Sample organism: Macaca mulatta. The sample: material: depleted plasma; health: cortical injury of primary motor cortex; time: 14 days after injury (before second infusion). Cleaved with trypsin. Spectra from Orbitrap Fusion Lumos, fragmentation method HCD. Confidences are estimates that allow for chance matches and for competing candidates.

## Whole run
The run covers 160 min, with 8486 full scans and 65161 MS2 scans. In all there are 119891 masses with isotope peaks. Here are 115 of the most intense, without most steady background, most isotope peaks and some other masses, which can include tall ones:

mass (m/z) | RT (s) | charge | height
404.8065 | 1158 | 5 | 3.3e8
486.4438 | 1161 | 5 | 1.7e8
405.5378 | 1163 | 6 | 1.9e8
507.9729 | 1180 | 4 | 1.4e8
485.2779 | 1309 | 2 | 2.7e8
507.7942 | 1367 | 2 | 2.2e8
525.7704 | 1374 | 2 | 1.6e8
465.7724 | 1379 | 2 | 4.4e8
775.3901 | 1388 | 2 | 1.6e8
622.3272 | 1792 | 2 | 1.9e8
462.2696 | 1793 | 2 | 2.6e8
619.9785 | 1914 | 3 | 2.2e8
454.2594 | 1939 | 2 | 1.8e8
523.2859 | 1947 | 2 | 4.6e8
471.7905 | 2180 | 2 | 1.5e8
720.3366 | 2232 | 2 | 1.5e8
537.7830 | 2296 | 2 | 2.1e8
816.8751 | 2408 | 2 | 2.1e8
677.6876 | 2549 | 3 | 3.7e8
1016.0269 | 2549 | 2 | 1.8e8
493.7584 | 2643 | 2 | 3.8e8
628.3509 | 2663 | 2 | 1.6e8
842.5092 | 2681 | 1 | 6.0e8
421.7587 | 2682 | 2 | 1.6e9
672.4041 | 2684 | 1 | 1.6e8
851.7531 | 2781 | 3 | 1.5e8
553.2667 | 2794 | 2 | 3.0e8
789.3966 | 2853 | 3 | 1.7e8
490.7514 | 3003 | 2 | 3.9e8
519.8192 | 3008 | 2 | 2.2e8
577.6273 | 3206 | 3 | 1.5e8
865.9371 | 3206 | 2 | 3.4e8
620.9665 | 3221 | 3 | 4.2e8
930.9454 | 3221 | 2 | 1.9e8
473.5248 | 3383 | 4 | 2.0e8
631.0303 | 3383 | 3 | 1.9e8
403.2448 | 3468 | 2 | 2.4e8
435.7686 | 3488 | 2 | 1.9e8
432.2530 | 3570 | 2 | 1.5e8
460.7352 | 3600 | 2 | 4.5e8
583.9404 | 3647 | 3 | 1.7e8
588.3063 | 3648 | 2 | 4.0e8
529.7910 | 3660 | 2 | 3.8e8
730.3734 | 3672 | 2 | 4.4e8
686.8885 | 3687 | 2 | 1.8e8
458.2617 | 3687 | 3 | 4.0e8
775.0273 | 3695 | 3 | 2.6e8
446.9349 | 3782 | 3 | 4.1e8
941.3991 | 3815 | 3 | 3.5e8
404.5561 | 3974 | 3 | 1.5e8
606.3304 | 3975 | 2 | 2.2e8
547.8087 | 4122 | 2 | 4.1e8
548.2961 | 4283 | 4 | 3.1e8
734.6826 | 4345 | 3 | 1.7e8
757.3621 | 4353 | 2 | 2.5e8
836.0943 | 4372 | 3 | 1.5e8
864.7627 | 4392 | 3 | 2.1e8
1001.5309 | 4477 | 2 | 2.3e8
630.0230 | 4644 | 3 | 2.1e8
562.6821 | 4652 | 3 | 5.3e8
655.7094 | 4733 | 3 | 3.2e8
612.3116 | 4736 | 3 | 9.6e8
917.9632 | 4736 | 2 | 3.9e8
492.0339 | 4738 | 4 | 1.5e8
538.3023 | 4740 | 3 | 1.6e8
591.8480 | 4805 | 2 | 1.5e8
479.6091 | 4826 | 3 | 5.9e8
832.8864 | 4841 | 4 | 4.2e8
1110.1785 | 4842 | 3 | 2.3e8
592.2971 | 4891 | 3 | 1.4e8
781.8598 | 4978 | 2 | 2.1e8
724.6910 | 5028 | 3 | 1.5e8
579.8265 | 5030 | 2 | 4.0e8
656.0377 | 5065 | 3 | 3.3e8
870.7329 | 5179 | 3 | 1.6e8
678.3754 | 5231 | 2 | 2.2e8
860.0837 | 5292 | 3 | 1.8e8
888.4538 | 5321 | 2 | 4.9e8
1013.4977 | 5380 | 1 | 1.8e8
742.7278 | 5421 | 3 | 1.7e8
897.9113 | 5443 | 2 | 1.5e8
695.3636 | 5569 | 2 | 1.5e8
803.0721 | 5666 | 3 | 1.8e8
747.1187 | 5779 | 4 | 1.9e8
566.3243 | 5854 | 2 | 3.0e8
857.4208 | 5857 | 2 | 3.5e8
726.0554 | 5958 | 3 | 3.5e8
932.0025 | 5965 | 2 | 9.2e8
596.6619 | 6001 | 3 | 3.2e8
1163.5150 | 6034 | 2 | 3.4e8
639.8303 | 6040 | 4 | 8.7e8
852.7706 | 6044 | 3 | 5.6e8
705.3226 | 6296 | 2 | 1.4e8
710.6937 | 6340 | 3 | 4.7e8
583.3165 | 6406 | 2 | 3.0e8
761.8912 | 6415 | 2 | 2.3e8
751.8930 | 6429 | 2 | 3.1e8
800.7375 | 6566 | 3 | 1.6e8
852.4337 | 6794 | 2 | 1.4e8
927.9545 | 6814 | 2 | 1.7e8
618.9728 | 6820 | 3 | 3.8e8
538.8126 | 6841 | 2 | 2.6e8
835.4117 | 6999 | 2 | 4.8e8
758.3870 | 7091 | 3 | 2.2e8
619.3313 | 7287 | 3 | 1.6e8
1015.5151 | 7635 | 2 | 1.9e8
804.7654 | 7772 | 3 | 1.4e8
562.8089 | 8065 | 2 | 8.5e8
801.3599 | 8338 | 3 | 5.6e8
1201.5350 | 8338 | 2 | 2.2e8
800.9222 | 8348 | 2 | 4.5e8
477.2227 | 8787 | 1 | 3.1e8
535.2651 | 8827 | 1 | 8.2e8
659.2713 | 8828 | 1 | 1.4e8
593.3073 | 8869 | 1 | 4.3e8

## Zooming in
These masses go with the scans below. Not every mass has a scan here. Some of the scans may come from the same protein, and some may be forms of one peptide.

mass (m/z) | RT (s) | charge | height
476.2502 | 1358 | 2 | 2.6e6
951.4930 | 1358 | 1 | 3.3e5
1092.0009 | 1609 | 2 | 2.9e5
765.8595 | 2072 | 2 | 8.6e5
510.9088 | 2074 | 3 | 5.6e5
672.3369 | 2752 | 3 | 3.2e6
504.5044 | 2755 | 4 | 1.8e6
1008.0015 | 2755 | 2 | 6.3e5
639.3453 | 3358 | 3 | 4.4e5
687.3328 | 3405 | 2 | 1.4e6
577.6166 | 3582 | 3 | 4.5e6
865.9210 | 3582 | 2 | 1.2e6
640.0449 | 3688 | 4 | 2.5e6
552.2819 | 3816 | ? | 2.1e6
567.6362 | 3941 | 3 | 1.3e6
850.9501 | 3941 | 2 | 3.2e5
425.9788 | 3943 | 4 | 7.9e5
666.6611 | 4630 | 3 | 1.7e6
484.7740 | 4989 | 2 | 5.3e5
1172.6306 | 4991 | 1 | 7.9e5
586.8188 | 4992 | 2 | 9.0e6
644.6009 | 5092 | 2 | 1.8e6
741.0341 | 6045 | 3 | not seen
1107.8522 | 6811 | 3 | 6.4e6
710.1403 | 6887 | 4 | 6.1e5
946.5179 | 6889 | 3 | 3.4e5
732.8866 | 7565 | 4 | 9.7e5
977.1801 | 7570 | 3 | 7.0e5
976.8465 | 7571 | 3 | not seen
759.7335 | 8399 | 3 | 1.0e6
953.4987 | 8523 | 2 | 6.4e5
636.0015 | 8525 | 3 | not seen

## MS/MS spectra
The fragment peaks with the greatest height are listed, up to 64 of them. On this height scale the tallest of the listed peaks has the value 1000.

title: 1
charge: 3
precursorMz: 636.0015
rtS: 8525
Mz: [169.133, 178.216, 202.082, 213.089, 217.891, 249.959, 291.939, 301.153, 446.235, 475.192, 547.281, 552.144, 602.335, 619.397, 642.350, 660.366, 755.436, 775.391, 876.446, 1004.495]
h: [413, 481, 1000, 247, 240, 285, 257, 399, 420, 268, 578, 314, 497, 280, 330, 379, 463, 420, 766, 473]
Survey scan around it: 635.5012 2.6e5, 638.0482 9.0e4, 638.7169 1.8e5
Labelled peaks: y_4 = 446.235, y_5 = 547.281, y_6 = 660.366, y_7 = 775.391, y_8 = 876.446, y_9 = 1004.495, b_2 = 202.082, b_3 = 301.153, b_6 = 642.350, b_7 = 755.436
ID: SNVLDIIFQTDLTGQNK 99%
From: Complement C1s subcomponent (C1S, H9FZ52)

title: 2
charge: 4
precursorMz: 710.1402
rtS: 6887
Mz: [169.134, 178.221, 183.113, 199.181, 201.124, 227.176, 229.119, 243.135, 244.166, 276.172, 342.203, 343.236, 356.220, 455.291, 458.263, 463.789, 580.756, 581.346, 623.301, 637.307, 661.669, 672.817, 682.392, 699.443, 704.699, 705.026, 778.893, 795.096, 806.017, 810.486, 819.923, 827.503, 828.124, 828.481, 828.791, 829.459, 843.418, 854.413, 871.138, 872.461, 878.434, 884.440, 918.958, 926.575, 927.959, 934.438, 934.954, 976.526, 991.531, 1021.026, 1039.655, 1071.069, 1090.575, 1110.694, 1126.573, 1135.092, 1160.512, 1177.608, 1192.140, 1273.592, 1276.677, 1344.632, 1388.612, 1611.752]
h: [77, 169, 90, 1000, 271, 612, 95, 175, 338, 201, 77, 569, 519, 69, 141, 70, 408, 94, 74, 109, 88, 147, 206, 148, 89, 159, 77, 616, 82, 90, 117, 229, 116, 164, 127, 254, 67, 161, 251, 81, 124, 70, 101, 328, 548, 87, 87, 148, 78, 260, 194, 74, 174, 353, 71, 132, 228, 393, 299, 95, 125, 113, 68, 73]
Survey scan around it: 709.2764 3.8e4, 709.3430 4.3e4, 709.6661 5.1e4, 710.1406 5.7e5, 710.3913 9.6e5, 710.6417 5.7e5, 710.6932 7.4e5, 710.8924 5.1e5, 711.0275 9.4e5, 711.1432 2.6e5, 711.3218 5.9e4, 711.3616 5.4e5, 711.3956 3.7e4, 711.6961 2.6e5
Labelled peaks: y_3 = 343.236, y_4 = 458.263, y_6 = 699.443, y_7 = 827.503, y_8 = 926.575, y_8(2+) = 463.789, y_9 = 1039.655, y_10 = 1110.694, y_21(2+) = 1192.140, y_21(3+) = 795.096, y_22(3+) = 828.124, y_23(3+) = 871.138, b_2 = 227.176, b_3 = 356.220, b_4 = 455.291, y_20-NH3(2+) = 1135.092, a_2 = 199.181, int EV-CO = 201.124, int EV = 229.119, int LE = 243.135, int LEV = 342.203
ID: LLEVPEARTNFDNDIALVQLKDPVK 90%
From: Complement C1s subcomponent (C1S, H9FZ52)
Looks chimeric with: FKSEFSQVSNFFTHSLPK (3+), giving y_2 = 244.166, b_2 = 276.172, y_5 = 581.346, y_6 = 682.392, y_7 = 829.459, b_7 = 854.413, y_8 = 976.526, y_9 = 1090.575, y_10 = 1177.608, y_11 = 1276.677

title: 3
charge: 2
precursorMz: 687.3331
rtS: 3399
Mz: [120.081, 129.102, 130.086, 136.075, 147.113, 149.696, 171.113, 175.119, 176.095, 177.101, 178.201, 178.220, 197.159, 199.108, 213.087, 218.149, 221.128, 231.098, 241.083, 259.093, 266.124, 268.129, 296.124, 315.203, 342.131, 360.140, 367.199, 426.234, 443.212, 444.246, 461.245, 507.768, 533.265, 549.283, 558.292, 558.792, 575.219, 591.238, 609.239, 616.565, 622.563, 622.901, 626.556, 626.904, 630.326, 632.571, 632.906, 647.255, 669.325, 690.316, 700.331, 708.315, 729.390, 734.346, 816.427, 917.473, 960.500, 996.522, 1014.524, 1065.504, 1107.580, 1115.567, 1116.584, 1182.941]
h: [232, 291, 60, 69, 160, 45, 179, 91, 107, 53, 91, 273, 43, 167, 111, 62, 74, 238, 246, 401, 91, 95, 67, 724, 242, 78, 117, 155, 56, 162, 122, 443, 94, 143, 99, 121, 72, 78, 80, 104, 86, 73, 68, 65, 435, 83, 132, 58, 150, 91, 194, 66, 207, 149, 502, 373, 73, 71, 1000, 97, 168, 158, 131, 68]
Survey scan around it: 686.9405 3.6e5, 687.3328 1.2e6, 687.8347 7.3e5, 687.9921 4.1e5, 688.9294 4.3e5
Labelled peaks: y_1 = 147.113, y_2 = 218.149, y_3 = 315.203, y_4 = 444.246, y_5 = 630.326, y_6 = 729.390, y_7 = 816.427, y_8 = 917.473, y_9 = 1014.524, y_9(2+) = 507.768, y_10 = 1115.567, y_10(2+) = 558.292, b_2 = 259.093, b_3 = 360.140, y_1-H2O = 129.102, y_1-NH3 = 130.086, y_4-H2O = 426.234, y_9-H2O = 996.522, y_10-H2O(2+) = 549.283, b_2-H2O = 241.083, b_3-H2O = 342.131, a_2 = 231.098, int TP-CO = 171.113, int TP = 199.108, int PTSVWE = 700.331, y_10(2+)+i = 558.792
ID: EETPTSVWEPAK 99%
From: Complement C1s subcomponent (C1S, H9FZ52)

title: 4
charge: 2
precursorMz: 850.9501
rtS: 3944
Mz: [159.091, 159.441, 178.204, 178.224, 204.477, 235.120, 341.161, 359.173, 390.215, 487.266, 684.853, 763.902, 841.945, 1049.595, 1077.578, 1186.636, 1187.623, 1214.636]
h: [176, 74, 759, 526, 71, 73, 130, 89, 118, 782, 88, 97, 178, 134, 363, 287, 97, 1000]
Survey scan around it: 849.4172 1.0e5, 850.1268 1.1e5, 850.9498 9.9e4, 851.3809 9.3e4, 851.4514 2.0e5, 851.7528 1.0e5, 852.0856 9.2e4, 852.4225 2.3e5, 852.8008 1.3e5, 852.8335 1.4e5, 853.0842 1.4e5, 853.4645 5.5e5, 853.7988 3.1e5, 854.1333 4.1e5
Labelled peaks: y_3 = 390.215, y_4 = 487.266, b_9 = 1077.578, b_10 = 1214.636, b_12(2+) = 684.853, a_10 = 1186.636, prec-H2O(2+) = 841.945, int HP = 235.120, int PGW = 341.161, Imm-W = 159.091
ID: MLTSERVFIHPGWK 90%
From: Complement C1s subcomponent (C1S, H9FZ52)

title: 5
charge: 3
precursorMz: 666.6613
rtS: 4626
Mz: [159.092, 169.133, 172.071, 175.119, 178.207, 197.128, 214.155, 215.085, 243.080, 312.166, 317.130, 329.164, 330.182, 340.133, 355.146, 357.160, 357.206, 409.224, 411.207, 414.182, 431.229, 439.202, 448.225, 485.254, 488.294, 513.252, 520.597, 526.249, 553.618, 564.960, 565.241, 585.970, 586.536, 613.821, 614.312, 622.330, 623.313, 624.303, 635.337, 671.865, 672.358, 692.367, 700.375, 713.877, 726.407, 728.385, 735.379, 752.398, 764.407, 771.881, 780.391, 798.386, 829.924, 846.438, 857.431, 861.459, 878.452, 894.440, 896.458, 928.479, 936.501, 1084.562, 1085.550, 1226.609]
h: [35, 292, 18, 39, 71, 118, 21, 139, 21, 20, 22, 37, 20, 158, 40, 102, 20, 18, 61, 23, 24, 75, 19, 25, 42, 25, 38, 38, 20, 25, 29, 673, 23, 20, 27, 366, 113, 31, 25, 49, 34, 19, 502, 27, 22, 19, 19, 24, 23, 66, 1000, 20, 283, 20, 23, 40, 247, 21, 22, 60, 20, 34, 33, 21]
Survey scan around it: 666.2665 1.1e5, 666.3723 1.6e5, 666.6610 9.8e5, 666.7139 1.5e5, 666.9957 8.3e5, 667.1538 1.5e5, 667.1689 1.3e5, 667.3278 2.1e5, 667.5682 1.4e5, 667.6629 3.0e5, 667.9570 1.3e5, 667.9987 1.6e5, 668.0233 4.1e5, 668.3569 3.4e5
Labelled peaks: y_1 = 175.119, y_4 = 488.294, y_6 = 764.407, y_7 = 861.459, y_7(2+) = 431.229, y_10(2+) = 622.330, y_11(2+) = 671.865, y_12(2+) = 700.375, y_13(2+) = 780.391, y_14(2+) = 829.924, y_14(3+) = 553.618, y_15(2+) = 878.452, y_15(3+) = 585.970, b_2 = 243.080, b_3 = 340.133, b_4 = 439.202, y_10-NH3(2+) = 613.821, y_13-NH3(2+) = 771.881, a_2 = 215.085, a_4 = 411.207, int VP-CO = 169.133, int VP = 197.128, int VC[Carbamidomethyl]G = 317.130, int PVC[Carbamidomethyl] = 357.160, int PVC[Carbamidomethyl]G = 414.182, int PVC[Carbamidomethyl]GV = 513.252
ID: C[Pyro-carbamidomethyl]VPVC[Carbamidomethyl]GVPREPFEGKQR 75%
From: Complement C1s subcomponent (C1S, H9FZ52), if the peptide is right

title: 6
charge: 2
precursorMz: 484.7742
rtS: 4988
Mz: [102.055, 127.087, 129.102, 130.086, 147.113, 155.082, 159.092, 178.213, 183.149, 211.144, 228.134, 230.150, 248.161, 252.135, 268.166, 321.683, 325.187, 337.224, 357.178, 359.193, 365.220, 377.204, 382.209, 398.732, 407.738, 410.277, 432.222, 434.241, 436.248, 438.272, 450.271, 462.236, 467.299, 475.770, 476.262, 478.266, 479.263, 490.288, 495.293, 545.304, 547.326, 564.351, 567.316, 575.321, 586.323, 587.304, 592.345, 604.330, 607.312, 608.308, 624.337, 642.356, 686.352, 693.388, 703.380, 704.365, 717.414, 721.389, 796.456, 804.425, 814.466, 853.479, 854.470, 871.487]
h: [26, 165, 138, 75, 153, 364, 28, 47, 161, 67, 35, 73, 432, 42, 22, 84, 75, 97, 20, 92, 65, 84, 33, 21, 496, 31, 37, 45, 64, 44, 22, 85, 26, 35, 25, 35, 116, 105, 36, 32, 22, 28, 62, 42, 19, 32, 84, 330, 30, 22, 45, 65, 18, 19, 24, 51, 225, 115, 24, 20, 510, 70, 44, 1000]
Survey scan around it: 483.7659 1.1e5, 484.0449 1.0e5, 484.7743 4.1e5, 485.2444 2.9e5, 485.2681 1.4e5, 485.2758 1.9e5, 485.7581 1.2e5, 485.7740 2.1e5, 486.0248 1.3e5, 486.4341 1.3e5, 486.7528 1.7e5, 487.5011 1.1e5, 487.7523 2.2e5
Labelled peaks: y_1 = 147.113, y_2 = 248.161, y_3 = 377.204, y_4 = 490.288, y_5 = 604.330, y_6 = 717.414, y_7 = 814.466, y_7(2+) = 407.738, y_8 = 871.487, y_8(2+) = 436.248, b_2 = 155.082, b_3 = 252.135, b_4 = 365.220, b_5 = 479.263, b_6 = 592.345, b_7 = 721.389, y_1-H2O = 129.102, y_1-NH3 = 130.086, y_2-H2O = 230.150, y_3-H2O = 359.193, y_5-H2O = 586.323, y_5-NH3 = 587.304, y_7-H2O = 796.456, y_7-H2O(2+) = 398.732, y_8-H2O = 853.479, y_8-NH3 = 854.470, b_5-NH3 = 462.236, b_6-NH3 = 575.321, b_7-H2O = 703.380, b_7-NH3 = 704.365, b_8-H2O = 804.425, a_2 = 127.087, a_4 = 337.224, a_6 = 564.351, prec-H2O(2+) = 475.770, prec-NH3(2+) = 476.262, int PL-CO = 183.149, int PL = 211.144, int LN = 228.134, int GPL = 268.166, int PLN = 325.187, int NIE = 357.178, int GPLN = 382.209, int PLNI = 438.272, int PLNIE = 567.316, Imm-E = 102.055
ID: PGPLNIETK 99%
From: Complement C1s subcomponent (C1S, H9FZ52)

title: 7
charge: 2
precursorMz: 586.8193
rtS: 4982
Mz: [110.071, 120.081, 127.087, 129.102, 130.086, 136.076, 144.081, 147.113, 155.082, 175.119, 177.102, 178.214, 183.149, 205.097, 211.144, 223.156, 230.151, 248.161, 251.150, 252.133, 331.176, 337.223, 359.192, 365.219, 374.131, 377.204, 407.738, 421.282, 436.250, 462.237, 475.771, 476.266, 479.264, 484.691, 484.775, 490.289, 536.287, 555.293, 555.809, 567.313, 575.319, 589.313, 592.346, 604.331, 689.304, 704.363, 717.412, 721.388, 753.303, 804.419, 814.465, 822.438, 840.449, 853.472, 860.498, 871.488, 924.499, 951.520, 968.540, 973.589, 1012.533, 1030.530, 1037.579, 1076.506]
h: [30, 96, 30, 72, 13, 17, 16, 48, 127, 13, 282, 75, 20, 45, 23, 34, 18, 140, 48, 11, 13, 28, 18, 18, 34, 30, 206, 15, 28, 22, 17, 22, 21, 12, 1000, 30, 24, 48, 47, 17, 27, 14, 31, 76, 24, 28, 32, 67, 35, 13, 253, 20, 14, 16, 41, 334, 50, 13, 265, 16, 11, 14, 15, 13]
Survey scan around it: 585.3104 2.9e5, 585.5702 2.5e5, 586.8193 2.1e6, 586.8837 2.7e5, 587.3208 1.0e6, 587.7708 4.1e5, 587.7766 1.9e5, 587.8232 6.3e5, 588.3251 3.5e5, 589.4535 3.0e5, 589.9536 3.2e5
Relative to scan 6, this peptide measures about 204.09 Da heavier. The peaks in common include scan 6's y_3, y_4, y_5, y_6, y_7, y_7(2+), y_8 and y_8(2+).
Labelled peaks: y_1 = 147.113, y_2 = 248.161, y_3 = 377.204, y_4 = 490.289, y_5 = 604.331, y_6 = 717.412, y_7 = 814.465, y_7(2+) = 407.738, y_8 = 871.488, y_8(2+) = 436.250, y_9 = 968.540, y_9(2+) = 484.775, b_2 = 205.097, y_1-H2O = 129.102, y_1-NH3 = 130.086, y_2-H2O = 230.151, y_3-H2O = 359.192, y_8-H2O = 853.472, y_9-NH3 = 951.520, y_9-H2O(2+) = 475.771, y_9-NH3(2+) = 476.266, a_2 = 177.102, int PG-CO = 127.087, int PG = 155.082, int PL-CO = 183.149, int PL = 211.144, int PGP = 252.133, int PGPL = 365.219, int PGPLN = 479.264, int PLNIE = 567.313, int PGPLNI = 592.346, Imm-F = 120.081
ID: GFPGPLNIETK 99%
From: Complement C1s subcomponent (C1S, H9FZ52)

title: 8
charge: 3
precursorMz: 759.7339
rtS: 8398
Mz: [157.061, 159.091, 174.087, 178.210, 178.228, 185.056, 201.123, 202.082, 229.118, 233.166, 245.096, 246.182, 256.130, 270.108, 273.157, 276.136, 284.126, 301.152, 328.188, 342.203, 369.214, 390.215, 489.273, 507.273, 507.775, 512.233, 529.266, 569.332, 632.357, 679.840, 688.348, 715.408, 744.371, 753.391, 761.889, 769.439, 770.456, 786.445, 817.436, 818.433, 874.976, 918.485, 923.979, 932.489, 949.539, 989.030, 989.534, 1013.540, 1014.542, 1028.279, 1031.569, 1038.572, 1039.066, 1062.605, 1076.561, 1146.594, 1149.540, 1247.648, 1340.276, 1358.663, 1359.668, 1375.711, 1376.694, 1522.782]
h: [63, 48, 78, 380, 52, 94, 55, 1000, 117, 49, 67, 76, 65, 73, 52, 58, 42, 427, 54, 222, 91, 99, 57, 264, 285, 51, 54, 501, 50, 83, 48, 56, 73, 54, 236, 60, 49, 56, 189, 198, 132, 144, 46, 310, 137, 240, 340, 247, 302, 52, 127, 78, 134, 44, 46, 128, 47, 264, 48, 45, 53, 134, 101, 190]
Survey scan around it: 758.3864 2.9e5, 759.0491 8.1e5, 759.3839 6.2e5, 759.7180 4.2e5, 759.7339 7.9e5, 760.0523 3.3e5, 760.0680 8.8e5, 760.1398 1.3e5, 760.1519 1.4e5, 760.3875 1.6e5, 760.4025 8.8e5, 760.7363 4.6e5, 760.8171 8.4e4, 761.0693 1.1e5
Compared with scan 1, this peptide measures about 371.20 Da heavier. Shared peaks include that scan's b_2 and b_3. Moved by the same mass: that scan's y_4 to 817.436 (y_7 here), y_5 to 918.485 (y_8 here), y_6 to 1031.569 (y_9 here), y_7 to 1146.594 (y_10 here), y_8 to 1247.648 (y_11 here).
Labelled peaks: y_3 = 390.215, y_5 = 632.357, y_7 = 817.436, y_8 = 918.485, y_9 = 1031.569, y_10 = 1146.594, y_11 = 1247.648, y_12 = 1375.711, y_12(2+) = 688.348, y_13 = 1522.782, y_13(2+) = 761.889, y_14(2+) = 818.433, y_15(2+) = 874.976, y_16(2+) = 932.489, y_17(2+) = 989.030, y_18(2+) = 1038.572, b_2 = 202.082, b_3 = 301.152, b_5 = 529.266, y_9-NH3 = 1014.542, y_9-NH3(2+) = 507.775, y_12-NH3 = 1358.663, y_12-NH3(2+) = 679.840, y_16-NH3(2+) = 923.979, b_2-NH3 = 185.056, b_3-NH3 = 284.126, b_5-NH3 = 512.233, b_9-NH3 = 1013.540, a_2 = 174.087, a_3 = 273.157, int LD-CO = 201.123, int LD = 229.118, int FQ = 276.136, int VLD = 328.188, int LDI = 342.203, int DIIF = 489.273, Imm-W = 159.091, y_17(2+)+i = 989.534, y_18(2+)+i = 1039.066, y_12-NH3+i = 1359.668
ID: SNVLDIIFQTDLTGQNKGWK 99%
From: Complement C1s subcomponent (C1S, H9FZ52)

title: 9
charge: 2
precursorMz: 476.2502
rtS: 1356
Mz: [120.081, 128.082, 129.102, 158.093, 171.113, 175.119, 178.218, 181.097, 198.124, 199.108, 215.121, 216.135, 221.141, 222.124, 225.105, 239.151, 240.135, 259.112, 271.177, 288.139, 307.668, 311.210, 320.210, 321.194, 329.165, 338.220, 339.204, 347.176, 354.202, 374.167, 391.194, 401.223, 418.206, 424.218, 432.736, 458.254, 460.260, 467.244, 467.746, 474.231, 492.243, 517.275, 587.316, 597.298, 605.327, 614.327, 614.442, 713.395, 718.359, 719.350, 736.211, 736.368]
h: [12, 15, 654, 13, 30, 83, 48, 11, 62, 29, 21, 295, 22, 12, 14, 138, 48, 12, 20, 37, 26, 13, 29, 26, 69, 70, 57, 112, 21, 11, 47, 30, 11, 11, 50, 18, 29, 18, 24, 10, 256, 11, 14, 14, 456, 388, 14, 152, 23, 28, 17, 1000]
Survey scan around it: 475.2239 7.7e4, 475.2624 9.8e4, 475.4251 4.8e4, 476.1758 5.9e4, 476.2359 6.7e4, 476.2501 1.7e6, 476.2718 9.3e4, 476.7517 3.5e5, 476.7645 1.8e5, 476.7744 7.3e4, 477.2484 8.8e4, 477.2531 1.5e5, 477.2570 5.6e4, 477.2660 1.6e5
Labelled peaks: y_1 = 175.119, y_3 = 391.194, y_4 = 492.243, y_5 = 605.327, y_6 = 736.368, y_7(2+) = 432.736, b_2 = 216.135, b_3 = 347.176, b_4 = 460.260, y_1-NH3 = 158.093, y_3-NH3 = 374.167, y_4-H2O = 474.231, y_5-H2O = 587.316, y_6-H2O = 718.359, y_7-NH3(2+) = 424.218, b_2-H2O = 198.124, b_2-NH3 = 199.108, b_3-H2O = 329.165, prec-H2O(2+) = 467.244
ID: SKMLTSER 99%
From: Complement C1s subcomponent (C1S, H9FZ52)

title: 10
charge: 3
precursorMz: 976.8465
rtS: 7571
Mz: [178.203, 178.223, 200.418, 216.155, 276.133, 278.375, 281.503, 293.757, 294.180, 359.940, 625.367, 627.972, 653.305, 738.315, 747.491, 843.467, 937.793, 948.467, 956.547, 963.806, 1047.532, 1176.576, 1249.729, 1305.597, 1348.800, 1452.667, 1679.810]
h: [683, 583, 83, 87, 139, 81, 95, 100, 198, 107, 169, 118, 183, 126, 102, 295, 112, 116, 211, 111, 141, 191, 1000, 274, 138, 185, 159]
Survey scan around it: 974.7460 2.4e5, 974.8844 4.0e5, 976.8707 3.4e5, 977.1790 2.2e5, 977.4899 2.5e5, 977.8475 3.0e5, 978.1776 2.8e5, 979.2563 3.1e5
Labelled peaks: y_2 = 294.180, y_6 = 747.491, y_10 = 1249.729, y_10(2+) = 625.367, y_11 = 1348.800, b_7 = 738.315, b_9 = 948.467, b_10 = 1047.532, b_11 = 1176.576, b_12 = 1305.597, b_12(2+) = 653.305, b_13 = 1452.667, b_15 = 1679.810, int FQ = 276.133
ID: TSNNPHSPIVEEFQVPYNKLQVIFK 90%
From: Complement C1s subcomponent (C1S, H9FZ52)

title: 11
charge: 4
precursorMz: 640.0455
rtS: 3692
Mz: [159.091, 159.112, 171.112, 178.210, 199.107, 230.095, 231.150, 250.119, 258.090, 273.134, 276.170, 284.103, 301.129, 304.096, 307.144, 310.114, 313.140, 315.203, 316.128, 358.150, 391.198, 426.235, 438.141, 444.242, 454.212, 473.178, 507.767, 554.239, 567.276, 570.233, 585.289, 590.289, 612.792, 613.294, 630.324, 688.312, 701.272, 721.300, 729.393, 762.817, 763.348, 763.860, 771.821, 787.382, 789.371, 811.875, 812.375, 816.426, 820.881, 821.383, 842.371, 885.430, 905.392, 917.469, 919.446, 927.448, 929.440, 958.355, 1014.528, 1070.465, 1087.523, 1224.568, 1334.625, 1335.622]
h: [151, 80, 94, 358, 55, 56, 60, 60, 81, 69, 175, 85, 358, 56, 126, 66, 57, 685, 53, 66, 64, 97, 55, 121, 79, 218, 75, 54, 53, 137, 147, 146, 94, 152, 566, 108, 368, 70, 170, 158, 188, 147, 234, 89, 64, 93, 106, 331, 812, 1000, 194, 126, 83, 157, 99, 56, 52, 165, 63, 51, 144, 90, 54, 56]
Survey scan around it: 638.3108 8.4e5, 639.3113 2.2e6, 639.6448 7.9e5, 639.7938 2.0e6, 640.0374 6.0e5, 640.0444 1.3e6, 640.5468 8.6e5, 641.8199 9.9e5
Labelled peaks: y_3 = 315.203, y_4 = 444.242, y_5 = 630.324, y_6 = 729.393, y_7 = 816.426, y_8 = 917.469, y_9 = 1014.528, y_9(2+) = 507.767, b_2 = 301.129, b_3 = 358.150, b_4 = 473.178, b_5 = 570.233, b_6 = 701.272, b_8 = 958.355, b_12(2+) = 721.300, b_13(2+) = 771.821, y_4-H2O = 426.235, y_5-NH3 = 613.294, y_16-H2O(2+) = 919.446, b_13-H2O(2+) = 762.817, a_2 = 273.134, int TP-CO = 171.112, int TP = 199.107, int PC[Carbamidomethyl]-CO = 230.095, int PC[Carbamidomethyl] = 258.090, int HGD = 310.114, int WE = 316.128, int PKEET = 585.289, Imm-W = 159.091
ID: YHGDPMPC[Carbamidomethyl]PKEETPTSVWEPAK isolated at M+1 99%
From: Complement C1s subcomponent (C1S, H9FZ52)

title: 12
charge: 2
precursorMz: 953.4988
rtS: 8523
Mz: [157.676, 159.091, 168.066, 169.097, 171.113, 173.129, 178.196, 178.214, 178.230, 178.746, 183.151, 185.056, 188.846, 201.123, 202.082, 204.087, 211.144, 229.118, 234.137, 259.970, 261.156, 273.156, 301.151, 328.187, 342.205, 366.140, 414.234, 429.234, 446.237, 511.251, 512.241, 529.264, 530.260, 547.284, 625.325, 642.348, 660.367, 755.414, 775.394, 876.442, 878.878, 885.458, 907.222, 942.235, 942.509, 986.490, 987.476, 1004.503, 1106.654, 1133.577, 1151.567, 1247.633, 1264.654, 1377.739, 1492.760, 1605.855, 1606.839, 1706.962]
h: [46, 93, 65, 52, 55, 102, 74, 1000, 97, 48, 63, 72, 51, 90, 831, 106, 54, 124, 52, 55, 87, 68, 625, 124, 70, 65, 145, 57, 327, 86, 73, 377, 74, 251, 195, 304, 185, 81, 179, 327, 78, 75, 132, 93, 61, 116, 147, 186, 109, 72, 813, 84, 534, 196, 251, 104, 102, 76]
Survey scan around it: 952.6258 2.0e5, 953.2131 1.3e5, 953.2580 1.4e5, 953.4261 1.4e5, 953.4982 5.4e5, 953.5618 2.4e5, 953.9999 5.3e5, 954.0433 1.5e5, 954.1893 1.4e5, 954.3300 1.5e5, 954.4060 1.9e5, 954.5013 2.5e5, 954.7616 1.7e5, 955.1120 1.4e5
The same neutral mass as scan 1, at another charge and at about the same time. Recurring here: scan 1's b_3, b_6, y_4, y_5, y_6, y_7, y_8 and y_9.
Labelled peaks: y_2 = 261.156, y_4 = 446.237, y_5 = 547.284, y_6 = 660.367, y_7 = 775.394, y_8 = 876.442, y_9 = 1004.503, y_10 = 1151.567, y_11 = 1264.654, y_12 = 1377.739, y_13 = 1492.760, y_14 = 1605.855, b_2 = 202.082, b_3 = 301.151, b_4 = 414.234, b_5 = 529.264, b_6 = 642.348, y_5-NH3 = 530.260, y_9-H2O = 986.490, y_9-NH3 = 987.476, y_11-NH3 = 1247.633, b_2-NH3 = 185.056, b_5-H2O = 511.251, b_5-NH3 = 512.241, b_6-NH3 = 625.325, a_3 = 273.156, int LD-CO = 201.123, int LD = 229.118, int VLD = 328.187, int LDI = 342.205
ID: SNVLDIIFQTDLTGQNK 99%
From: Complement C1s subcomponent (C1S, H9FZ52)

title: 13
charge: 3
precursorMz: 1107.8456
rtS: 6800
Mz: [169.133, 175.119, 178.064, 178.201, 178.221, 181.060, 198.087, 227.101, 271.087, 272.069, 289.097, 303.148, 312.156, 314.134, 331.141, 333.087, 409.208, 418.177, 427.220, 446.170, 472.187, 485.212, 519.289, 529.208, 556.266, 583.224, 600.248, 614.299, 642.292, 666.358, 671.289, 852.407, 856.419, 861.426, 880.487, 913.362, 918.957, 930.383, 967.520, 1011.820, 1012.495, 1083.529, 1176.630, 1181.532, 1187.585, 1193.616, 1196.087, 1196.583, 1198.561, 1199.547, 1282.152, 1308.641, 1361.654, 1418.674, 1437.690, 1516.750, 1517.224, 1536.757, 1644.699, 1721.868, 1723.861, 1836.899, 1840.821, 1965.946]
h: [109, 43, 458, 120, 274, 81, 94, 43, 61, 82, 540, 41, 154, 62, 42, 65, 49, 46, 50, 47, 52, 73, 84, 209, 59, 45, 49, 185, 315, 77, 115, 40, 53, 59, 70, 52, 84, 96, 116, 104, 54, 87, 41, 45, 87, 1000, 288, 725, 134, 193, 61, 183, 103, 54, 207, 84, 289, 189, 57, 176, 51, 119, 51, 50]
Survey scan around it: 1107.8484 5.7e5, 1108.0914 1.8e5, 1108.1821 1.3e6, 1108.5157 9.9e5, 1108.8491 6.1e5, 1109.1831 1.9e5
Labelled peaks: y_1 = 175.119, y_5 = 519.289, y_6 = 666.358, y_8 = 880.487, y_9 = 967.520, y_11 = 1193.616, y_12 = 1308.641, y_13 = 1437.690, y_14 = 1536.757, y_16 = 1721.868, y_17 = 1836.899, y_17(2+) = 918.957, y_18 = 1965.946, y_20(2+) = 1083.529, y_22(2+) = 1196.583, y_25(2+) = 1361.654, y_28(2+) = 1517.224, y_28(3+) = 1011.820, b_2 = 289.097, b_4 = 485.212, b_5 = 600.248, b_8 = 930.383, y_22-H2O(2+) = 1187.585, b_2-H2O = 271.087, b_2-NH3 = 272.069, b_5-NH3 = 583.224, b_8-NH3 = 913.362, int PE = 227.101, int PVD = 312.156, int PES = 314.134, int C[Carbamidomethyl]GI = 331.141, int DC[Carbamidomethyl]G = 333.087, int IPES = 427.220, int DC[Carbamidomethyl]GI = 446.170, int PVDC[Carbamidomethyl] = 472.187, int PVDC[Carbamidomethyl]G = 529.208, int PESIE = 556.266, int PVDC[Carbamidomethyl]GI = 642.292, int PESIEN[Deamidated] = 671.289
ID: C[Carbamidomethyl]QPVDC[Carbamidomethyl]GIPESIEN[Deamidated]GKVEDPESTLFGSVTR 99%
From: Complement C1s subcomponent (C1S, H9FZ52)

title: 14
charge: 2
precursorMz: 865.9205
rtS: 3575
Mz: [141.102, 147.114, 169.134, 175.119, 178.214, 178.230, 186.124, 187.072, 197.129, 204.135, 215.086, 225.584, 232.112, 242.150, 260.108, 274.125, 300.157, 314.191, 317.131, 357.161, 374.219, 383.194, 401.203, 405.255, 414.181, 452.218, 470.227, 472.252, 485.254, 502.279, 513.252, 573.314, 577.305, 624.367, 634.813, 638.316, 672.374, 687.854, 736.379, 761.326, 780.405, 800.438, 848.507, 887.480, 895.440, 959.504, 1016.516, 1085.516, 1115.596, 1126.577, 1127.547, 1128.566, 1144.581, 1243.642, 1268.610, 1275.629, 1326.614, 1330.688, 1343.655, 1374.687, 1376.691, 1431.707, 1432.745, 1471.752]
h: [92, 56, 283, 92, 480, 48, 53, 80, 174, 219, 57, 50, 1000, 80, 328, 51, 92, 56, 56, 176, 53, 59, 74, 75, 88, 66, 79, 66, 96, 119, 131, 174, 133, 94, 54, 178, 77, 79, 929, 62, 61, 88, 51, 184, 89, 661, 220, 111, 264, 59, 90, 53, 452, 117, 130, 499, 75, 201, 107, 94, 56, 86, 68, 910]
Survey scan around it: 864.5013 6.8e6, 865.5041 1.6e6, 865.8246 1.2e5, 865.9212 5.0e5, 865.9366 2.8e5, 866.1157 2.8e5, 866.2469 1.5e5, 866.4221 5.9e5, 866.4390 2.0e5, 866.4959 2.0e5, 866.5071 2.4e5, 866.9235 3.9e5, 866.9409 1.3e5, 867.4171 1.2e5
Labelled peaks: y_1 = 147.114, y_2 = 204.135, y_5 = 577.305, y_8 = 959.504, y_10 = 1115.596, y_11 = 1275.629, y_11(2+) = 638.316, y_12 = 1374.687, y_12(2+) = 687.854, y_13 = 1471.752, y_13(2+) = 736.379, b_2 = 260.108, b_3 = 357.161, b_9(2+) = 513.252, y_2-H2O = 186.124, a_2 = 232.112, int VP-CO = 169.134, int VP = 197.129, int VC[Carbamidomethyl]G = 317.131
ID: C[Carbamidomethyl]VPVC[Carbamidomethyl]GVPREPFEGK 99%
From: Complement C1s subcomponent (C1S, H9FZ52)
Looks chimeric with: DALTSVQESQVAQQAR (2+), giving y_1 = 175.119, b_2 = 187.072, b_3 = 300.157, y_3 = 374.219, b_4 = 401.203, y_4 = 502.279, y_5 = 573.314, y_8 = 887.480, y_9 = 1016.516, y_10 = 1144.581, y_11 = 1243.642, y_12 = 1330.688

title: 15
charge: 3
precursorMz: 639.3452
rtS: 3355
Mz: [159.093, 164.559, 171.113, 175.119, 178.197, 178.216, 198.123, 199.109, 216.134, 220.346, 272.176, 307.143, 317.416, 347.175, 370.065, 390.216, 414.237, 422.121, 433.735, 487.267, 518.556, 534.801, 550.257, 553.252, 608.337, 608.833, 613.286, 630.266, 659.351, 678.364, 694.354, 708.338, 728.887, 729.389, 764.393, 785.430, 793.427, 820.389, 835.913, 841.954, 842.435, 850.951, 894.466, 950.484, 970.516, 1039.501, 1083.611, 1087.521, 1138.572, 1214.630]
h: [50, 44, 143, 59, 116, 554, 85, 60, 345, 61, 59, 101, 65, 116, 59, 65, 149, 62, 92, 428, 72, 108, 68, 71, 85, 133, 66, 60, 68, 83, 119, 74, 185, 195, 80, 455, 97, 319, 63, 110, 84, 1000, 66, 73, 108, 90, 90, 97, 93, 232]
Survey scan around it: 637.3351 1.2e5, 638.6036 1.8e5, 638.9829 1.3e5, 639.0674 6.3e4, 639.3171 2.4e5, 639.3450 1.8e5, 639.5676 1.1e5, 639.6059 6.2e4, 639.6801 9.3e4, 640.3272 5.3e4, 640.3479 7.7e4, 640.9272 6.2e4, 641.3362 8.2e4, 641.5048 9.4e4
Labelled peaks: y_3 = 390.216, y_4 = 487.267, y_11(2+) = 678.364, y_12(2+) = 728.887, y_13(2+) = 785.430, y_14(2+) = 850.951, b_2 = 216.134, b_3 = 347.175, y_14-NH3(2+) = 842.435, b_2-H2O = 198.123, b_2-NH3 = 199.109, Imm-W = 159.093, y_12(2+)+i = 729.389
ID: SKMLTSERVFIHPGWK 90%
From: Complement C1s subcomponent (C1S, H9FZ52)

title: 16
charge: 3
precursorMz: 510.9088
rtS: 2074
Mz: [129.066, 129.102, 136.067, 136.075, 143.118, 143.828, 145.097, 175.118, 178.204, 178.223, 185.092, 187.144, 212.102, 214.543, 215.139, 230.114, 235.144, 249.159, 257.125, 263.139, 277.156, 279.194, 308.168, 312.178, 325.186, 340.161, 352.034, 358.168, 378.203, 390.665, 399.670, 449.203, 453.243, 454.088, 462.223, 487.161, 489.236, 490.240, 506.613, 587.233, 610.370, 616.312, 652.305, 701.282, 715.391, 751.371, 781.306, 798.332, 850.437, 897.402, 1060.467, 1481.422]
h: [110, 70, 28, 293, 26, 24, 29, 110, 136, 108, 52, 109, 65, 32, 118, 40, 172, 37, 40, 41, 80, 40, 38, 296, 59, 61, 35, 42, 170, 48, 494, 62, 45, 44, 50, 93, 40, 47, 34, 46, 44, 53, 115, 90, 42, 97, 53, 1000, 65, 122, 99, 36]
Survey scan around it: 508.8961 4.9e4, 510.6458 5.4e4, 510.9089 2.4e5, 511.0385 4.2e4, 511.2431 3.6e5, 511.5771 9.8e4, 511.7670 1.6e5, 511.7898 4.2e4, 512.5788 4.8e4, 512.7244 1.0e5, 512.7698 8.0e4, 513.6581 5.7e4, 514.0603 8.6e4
Labelled peaks: y_1 = 175.118, y_2 = 312.178, y_4 = 587.233, y_5 = 701.282, y_6 = 798.332, y_6(2+) = 399.670, y_7 = 897.402, y_7(2+) = 449.203, y_8 = 1060.467, b_2 = 129.066, b_3 = 257.125, b_4 = 358.168, y_6-NH3 = 781.306, y_6-H2O(2+) = 390.665, b_4-H2O = 340.161, b_5-H2O = 453.243, b_6-H2O = 616.312, int TL-CO = 187.144, int PN = 212.102, int TL = 215.139, int QT = 230.114, int YV-CO = 235.144, int LY-CO = 249.159, int YV = 263.139, int LY = 277.156, int TLY = 378.203, int PNC[Carbamidomethyl]D = 487.161, Imm-Y = 136.075
ID: GAQTLYVPNC[Carbamidomethyl]DHR 99%
From: Insulin-like growth factor-binding protein 6 (IGFBP6, H9FTZ5)

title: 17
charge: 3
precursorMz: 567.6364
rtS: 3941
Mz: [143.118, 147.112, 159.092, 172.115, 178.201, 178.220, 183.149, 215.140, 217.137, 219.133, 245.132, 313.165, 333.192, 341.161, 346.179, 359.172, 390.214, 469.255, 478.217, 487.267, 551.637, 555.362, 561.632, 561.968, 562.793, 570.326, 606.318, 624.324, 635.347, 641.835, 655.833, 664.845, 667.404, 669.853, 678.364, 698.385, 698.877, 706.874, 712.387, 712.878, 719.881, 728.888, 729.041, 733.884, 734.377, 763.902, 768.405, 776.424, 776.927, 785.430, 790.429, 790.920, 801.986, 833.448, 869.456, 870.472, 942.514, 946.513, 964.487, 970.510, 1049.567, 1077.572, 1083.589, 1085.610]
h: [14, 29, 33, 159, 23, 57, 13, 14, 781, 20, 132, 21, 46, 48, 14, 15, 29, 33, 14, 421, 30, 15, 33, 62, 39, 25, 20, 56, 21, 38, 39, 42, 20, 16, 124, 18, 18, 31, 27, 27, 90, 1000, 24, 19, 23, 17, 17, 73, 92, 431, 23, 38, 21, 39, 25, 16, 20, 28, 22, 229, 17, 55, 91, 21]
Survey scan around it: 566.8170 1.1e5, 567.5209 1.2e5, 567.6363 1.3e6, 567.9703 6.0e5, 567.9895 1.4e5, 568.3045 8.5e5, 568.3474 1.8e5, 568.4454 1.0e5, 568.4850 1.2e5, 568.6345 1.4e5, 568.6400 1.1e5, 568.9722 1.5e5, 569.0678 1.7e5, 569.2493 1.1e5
The same neutral mass as scan 4, in a different charge state and at about the same time. Shared peaks include scan 4's b_9, y_3 and y_4.
Labelled peaks: y_1 = 147.112, y_2 = 333.192, y_3 = 390.214, y_4 = 487.267, y_5 = 624.324, y_9(2+) = 570.326, y_11(2+) = 678.364, y_12(2+) = 728.888, y_13(2+) = 785.430, b_2 = 245.132, b_3 = 346.179, b_8 = 964.487, b_9 = 1077.572, y_4-H2O = 469.255, y_11-NH3(2+) = 669.853, y_12-H2O(2+) = 719.881, y_13-H2O(2+) = 776.424, a_2 = 217.137, prec-H2O(3+) = 561.632, int LT = 215.140, int PGW = 341.161, int HPGW = 478.217, Imm-W = 159.092, prec-H2O(3+)+i = 561.968, y_13-H2O(2+)+i = 776.927
ID: MLTSERVFIHPGWK 99%
From: Complement C1s subcomponent (C1S, H9FZ52)

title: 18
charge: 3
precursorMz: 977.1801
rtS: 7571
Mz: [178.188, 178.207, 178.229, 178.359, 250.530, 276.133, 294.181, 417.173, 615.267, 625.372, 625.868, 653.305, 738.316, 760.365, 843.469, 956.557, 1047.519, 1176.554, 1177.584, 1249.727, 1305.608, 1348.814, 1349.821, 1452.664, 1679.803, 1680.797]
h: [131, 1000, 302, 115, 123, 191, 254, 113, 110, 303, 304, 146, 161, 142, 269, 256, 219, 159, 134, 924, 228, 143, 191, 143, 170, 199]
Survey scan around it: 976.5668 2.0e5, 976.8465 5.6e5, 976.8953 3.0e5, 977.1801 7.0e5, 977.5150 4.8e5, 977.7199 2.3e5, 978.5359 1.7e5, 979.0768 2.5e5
Labelled peaks: y_2 = 294.181, y_10 = 1249.727, y_10(2+) = 625.372, y_11 = 1348.814, b_4 = 417.173, b_7 = 738.316, b_10 = 1047.519, b_11 = 1176.554, b_12 = 1305.608, b_12(2+) = 653.305, b_13 = 1452.664, b_15 = 1679.803, int FQ = 276.133, y_10(2+)+i = 625.868, y_11+i = 1349.821, b_15+i = 1680.797
ID: TSNNPHSPIVEEFQVPYNKLQVIFK isolated at M+1 90%
From: Complement C1s subcomponent (C1S, H9FZ52)

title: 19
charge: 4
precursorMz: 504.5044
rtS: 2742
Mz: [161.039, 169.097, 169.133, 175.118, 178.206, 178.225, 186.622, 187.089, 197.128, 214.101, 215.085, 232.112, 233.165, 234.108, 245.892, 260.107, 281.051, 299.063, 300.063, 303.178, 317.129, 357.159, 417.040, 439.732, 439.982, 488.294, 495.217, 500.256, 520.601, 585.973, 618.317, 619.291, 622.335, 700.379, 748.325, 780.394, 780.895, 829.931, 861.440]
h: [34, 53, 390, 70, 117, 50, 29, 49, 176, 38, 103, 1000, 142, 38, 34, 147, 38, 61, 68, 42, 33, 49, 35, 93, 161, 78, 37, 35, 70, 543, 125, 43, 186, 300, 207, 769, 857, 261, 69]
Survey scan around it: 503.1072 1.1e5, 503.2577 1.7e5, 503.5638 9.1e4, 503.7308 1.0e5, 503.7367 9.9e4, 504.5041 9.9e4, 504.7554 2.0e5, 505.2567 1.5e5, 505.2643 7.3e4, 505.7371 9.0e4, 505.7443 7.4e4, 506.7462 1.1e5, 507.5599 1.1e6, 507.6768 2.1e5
Relative to scan 14, the neutral mass is about 284.16 Da heavier. Shared peaks include scan 14's b_2 and b_3. Moved by the same mass, divided by the ion's charge: scan 14's y_2 to 488.294 (y_4 here), y_11(2+) to 780.394 (y_13(2+) here), y_12(2+) to 829.931 (y_14(2+) here).
Labelled peaks: y_1 = 175.118, y_2 = 303.178, y_4 = 488.294, y_10(2+) = 622.335, y_12(2+) = 700.379, y_13(2+) = 780.394, y_13(3+) = 520.601, y_14(2+) = 829.931, y_15(3+) = 585.973, y_15(4+) = 439.732, b_2 = 260.107, b_3 = 357.159, a_2 = 232.112, prec-NH3(4+) = 500.256, int VP-CO = 169.133, int VP = 197.128, int VC[Carbamidomethyl]G = 317.129, y_15(4+)+i = 439.982, y_13(2+)+i = 780.895
ID: C[Carbamidomethyl]VPVC[Carbamidomethyl]GVPREPFEGKQR 99%
From: Complement C1s subcomponent (C1S, H9FZ52)

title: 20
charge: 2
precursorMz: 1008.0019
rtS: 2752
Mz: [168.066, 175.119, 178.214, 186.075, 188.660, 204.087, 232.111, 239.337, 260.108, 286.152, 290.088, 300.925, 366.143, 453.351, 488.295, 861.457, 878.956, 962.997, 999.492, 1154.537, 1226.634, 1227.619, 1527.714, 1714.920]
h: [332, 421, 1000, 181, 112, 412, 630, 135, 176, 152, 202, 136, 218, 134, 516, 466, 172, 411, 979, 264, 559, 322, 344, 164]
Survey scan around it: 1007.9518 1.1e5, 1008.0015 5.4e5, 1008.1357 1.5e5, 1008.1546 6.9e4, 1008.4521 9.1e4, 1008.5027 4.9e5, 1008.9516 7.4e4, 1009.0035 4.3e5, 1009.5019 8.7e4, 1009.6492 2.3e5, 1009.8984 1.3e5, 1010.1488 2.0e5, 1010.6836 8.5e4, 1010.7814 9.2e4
The same neutral mass as scan 19, in a different charge state and at about the same time. Shared peaks include that scan's b_2, y_1 and y_4.
Labelled peaks: y_1 = 175.119, y_4 = 488.295, y_7 = 861.457, b_2 = 260.108, b_10 = 1154.537, b_13 = 1527.714, y_2-NH3 = 286.152, y_10-NH3 = 1226.634, a_2 = 232.111, prec-NH3(2+) = 999.492
ID: C[Carbamidomethyl]VPVC[Carbamidomethyl]GVPREPFEGKQR 90%
From: Complement C1s subcomponent (C1S, H9FZ52)

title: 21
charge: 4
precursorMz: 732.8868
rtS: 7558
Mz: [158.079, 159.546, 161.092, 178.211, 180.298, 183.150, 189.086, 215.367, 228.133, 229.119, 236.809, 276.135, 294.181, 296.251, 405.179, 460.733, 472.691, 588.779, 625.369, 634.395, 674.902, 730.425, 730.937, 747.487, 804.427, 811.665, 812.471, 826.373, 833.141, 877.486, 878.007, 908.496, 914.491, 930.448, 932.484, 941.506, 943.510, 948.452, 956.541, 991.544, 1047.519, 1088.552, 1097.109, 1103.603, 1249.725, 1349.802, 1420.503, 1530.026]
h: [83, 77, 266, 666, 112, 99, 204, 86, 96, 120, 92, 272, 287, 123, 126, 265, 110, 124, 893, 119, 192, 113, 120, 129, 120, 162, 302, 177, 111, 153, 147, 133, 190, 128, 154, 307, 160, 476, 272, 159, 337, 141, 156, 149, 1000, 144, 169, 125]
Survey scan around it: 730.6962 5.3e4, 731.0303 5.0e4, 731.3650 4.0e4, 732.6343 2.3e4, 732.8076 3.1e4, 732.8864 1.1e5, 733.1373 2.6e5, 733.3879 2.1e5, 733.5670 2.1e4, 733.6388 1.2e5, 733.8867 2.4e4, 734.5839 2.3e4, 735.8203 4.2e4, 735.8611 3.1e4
The same neutral mass as scan 10, at another charge and at about the same time. Shared peaks include scan 10's b_9, b_10, y_2, y_10 and y_10(2+).
Labelled peaks: y_2 = 294.181, y_5 = 634.395, y_10 = 1249.725, y_10(2+) = 625.369, y_11(2+) = 674.902, y_13(2+) = 812.471, y_15(2+) = 941.506, b_2 = 189.086, b_9 = 948.452, b_10 = 1047.519, b_11(2+) = 588.779, y_12-NH3(2+) = 730.425, b_9-H2O = 930.448, a_2 = 161.092, int QV = 228.133, int VE = 229.119, int FQ = 276.135, int EFQ = 405.179
ID: TSNNPHSPIVEEFQVPYNKLQVIFK 90%
From: Complement C1s subcomponent (C1S, H9FZ52)

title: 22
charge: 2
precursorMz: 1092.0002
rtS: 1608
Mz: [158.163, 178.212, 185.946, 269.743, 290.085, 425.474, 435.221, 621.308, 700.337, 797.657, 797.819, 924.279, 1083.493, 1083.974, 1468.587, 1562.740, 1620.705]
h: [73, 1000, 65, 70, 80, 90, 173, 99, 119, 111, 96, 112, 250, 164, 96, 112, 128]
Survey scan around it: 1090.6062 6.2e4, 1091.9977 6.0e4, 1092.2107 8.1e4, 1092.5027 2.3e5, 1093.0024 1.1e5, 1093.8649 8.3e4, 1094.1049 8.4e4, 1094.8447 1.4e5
Labelled peaks: y_4 = 435.221, y_5 = 621.308, y_14 = 1620.705, b_7 = 700.337, prec-NH3(2+) = 1083.493
ID: VGATSFHSTC[Carbamidomethyl]QSNGKWSNSK 60%
From: Complement C1s subcomponent (C1S, H9FZ52), if the peptide is right

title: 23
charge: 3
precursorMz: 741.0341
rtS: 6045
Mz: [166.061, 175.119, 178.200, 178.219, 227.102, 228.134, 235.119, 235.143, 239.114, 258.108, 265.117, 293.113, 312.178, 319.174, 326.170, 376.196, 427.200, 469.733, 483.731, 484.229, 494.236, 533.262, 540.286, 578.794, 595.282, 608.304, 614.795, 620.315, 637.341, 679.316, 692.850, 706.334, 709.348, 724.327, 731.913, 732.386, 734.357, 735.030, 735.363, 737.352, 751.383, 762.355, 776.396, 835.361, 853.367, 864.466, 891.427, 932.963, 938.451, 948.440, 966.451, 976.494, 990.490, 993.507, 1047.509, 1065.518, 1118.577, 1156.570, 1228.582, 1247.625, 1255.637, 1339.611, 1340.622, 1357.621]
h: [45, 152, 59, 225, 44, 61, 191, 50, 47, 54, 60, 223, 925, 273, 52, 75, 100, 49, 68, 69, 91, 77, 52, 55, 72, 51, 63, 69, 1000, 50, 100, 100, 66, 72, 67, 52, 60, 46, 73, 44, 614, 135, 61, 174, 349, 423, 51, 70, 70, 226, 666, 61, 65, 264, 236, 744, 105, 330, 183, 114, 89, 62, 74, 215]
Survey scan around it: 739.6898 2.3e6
Labelled peaks: y_1 = 175.119, y_2 = 312.178, y_3 = 427.200, y_4 = 540.286, y_5 = 637.341, y_5(2+) = 319.174, y_6 = 751.383, y_6(2+) = 376.196, y_7 = 864.466, y_8 = 993.507, y_9 = 1156.570, y_9(2+) = 578.794, y_10 = 1255.637, y_15(2+) = 932.963, b_3 = 258.108, b_5 = 494.236, b_6 = 595.282, b_7 = 724.327, b_8 = 853.367, b_9 = 966.451, b_9(2+) = 483.731, b_10 = 1065.518, b_10(2+) = 533.262, b_11 = 1228.582, b_11(2+) = 614.795, b_12 = 1357.621, b_12(2+) = 679.316, y_5-NH3 = 620.315, y_6-NH3 = 734.357, y_8-NH3 = 976.494, b_8-H2O = 835.361, b_9-H2O = 948.440, b_10-H2O = 1047.509, b_12-H2O = 1339.611, a_9 = 938.451, prec-H2O(3+) = 735.030, prec-NH3(3+) = 735.363, int LN = 228.134, int HT = 239.114, int YE-CO = 265.117, int YE = 293.113, int PLD = 326.170, b_9(2+)+i = 484.229, b_12-H2O+i = 1340.622
ID: EGAVHTEELVYELNPLDHR 75%

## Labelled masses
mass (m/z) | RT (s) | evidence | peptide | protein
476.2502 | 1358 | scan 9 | SKMLTSER | C1S
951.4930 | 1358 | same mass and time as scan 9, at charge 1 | SKMLTSER | C1S
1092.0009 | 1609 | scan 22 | VGATSFHSTC[Carbamidomethyl]QSNGKWSNSK (uncertain) | C1S, if the peptide is right
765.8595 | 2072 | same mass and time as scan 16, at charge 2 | GAQTLYVPNC[Carbamidomethyl]DHR | IGFBP6
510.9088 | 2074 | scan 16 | GAQTLYVPNC[Carbamidomethyl]DHR | IGFBP6
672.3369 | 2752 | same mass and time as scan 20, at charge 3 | C[Carbamidomethyl]VPVC[Carbamidomethyl]GVPREPFEGKQR | C1S
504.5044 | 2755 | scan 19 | C[Carbamidomethyl]VPVC[Carbamidomethyl]GVPREPFEGKQR | C1S
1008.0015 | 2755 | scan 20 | C[Carbamidomethyl]VPVC[Carbamidomethyl]GVPREPFEGKQR | C1S
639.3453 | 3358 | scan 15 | SKMLTSERVFIHPGWK | C1S
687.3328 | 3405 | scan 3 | EETPTSVWEPAK | C1S
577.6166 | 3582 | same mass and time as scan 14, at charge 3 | C[Carbamidomethyl]VPVC[Carbamidomethyl]GVPREPFEGK | C1S
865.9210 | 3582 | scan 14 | C[Carbamidomethyl]VPVC[Carbamidomethyl]GVPREPFEGK | C1S
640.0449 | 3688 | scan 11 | YHGDPMPC[Carbamidomethyl]PKEETPTSVWEPAK isolated at M+1 | C1S
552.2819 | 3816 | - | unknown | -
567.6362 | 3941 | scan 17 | MLTSERVFIHPGWK | C1S
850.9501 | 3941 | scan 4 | MLTSERVFIHPGWK | C1S
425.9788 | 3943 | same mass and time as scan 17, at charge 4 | MLTSERVFIHPGWK | C1S
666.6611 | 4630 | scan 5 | C[Pyro-carbamidomethyl]VPVC[Carbamidomethyl]GVPREPFEGKQR (uncertain) | C1S, if the peptide is right
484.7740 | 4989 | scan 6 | PGPLNIETK | C1S
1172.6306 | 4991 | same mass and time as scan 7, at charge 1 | GFPGPLNIETK | C1S
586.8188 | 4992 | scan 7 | GFPGPLNIETK | C1S
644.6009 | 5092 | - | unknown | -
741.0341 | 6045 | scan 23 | EGAVHTEELVYELNPLDHR (uncertain) | -
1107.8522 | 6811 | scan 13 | C[Carbamidomethyl]QPVDC[Carbamidomethyl]GIPESIEN[Deamidated]GKVEDPESTLFGSVTR | C1S
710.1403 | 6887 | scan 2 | LLEVPEARTNFDNDIALVQLKDPVK | C1S
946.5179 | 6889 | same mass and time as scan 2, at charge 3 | LLEVPEARTNFDNDIALVQLKDPVK | C1S
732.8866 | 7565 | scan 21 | TSNNPHSPIVEEFQVPYNKLQVIFK | C1S
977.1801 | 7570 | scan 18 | TSNNPHSPIVEEFQVPYNKLQVIFK isolated at M+1 | C1S
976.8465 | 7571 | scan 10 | TSNNPHSPIVEEFQVPYNKLQVIFK | C1S
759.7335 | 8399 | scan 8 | SNVLDIIFQTDLTGQNKGWK | C1S
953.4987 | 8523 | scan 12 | SNVLDIIFQTDLTGQNK | C1S
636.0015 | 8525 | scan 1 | SNVLDIIFQTDLTGQNK | C1S

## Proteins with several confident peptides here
- Scans 1, 2, 3, 4, 6, 7, 8, 9, 10, 11, 12, 13, 14, 15, 17, 18, 19, 20 and 21: 14 peptides of Complement C1s subcomponent (C1S, H9FZ52). These scans cover residues 87-111, 254-284, 287-308, 354-383, 421-437 and 500-540 of its 688 residues. Scans 5 and 22 may belong here too.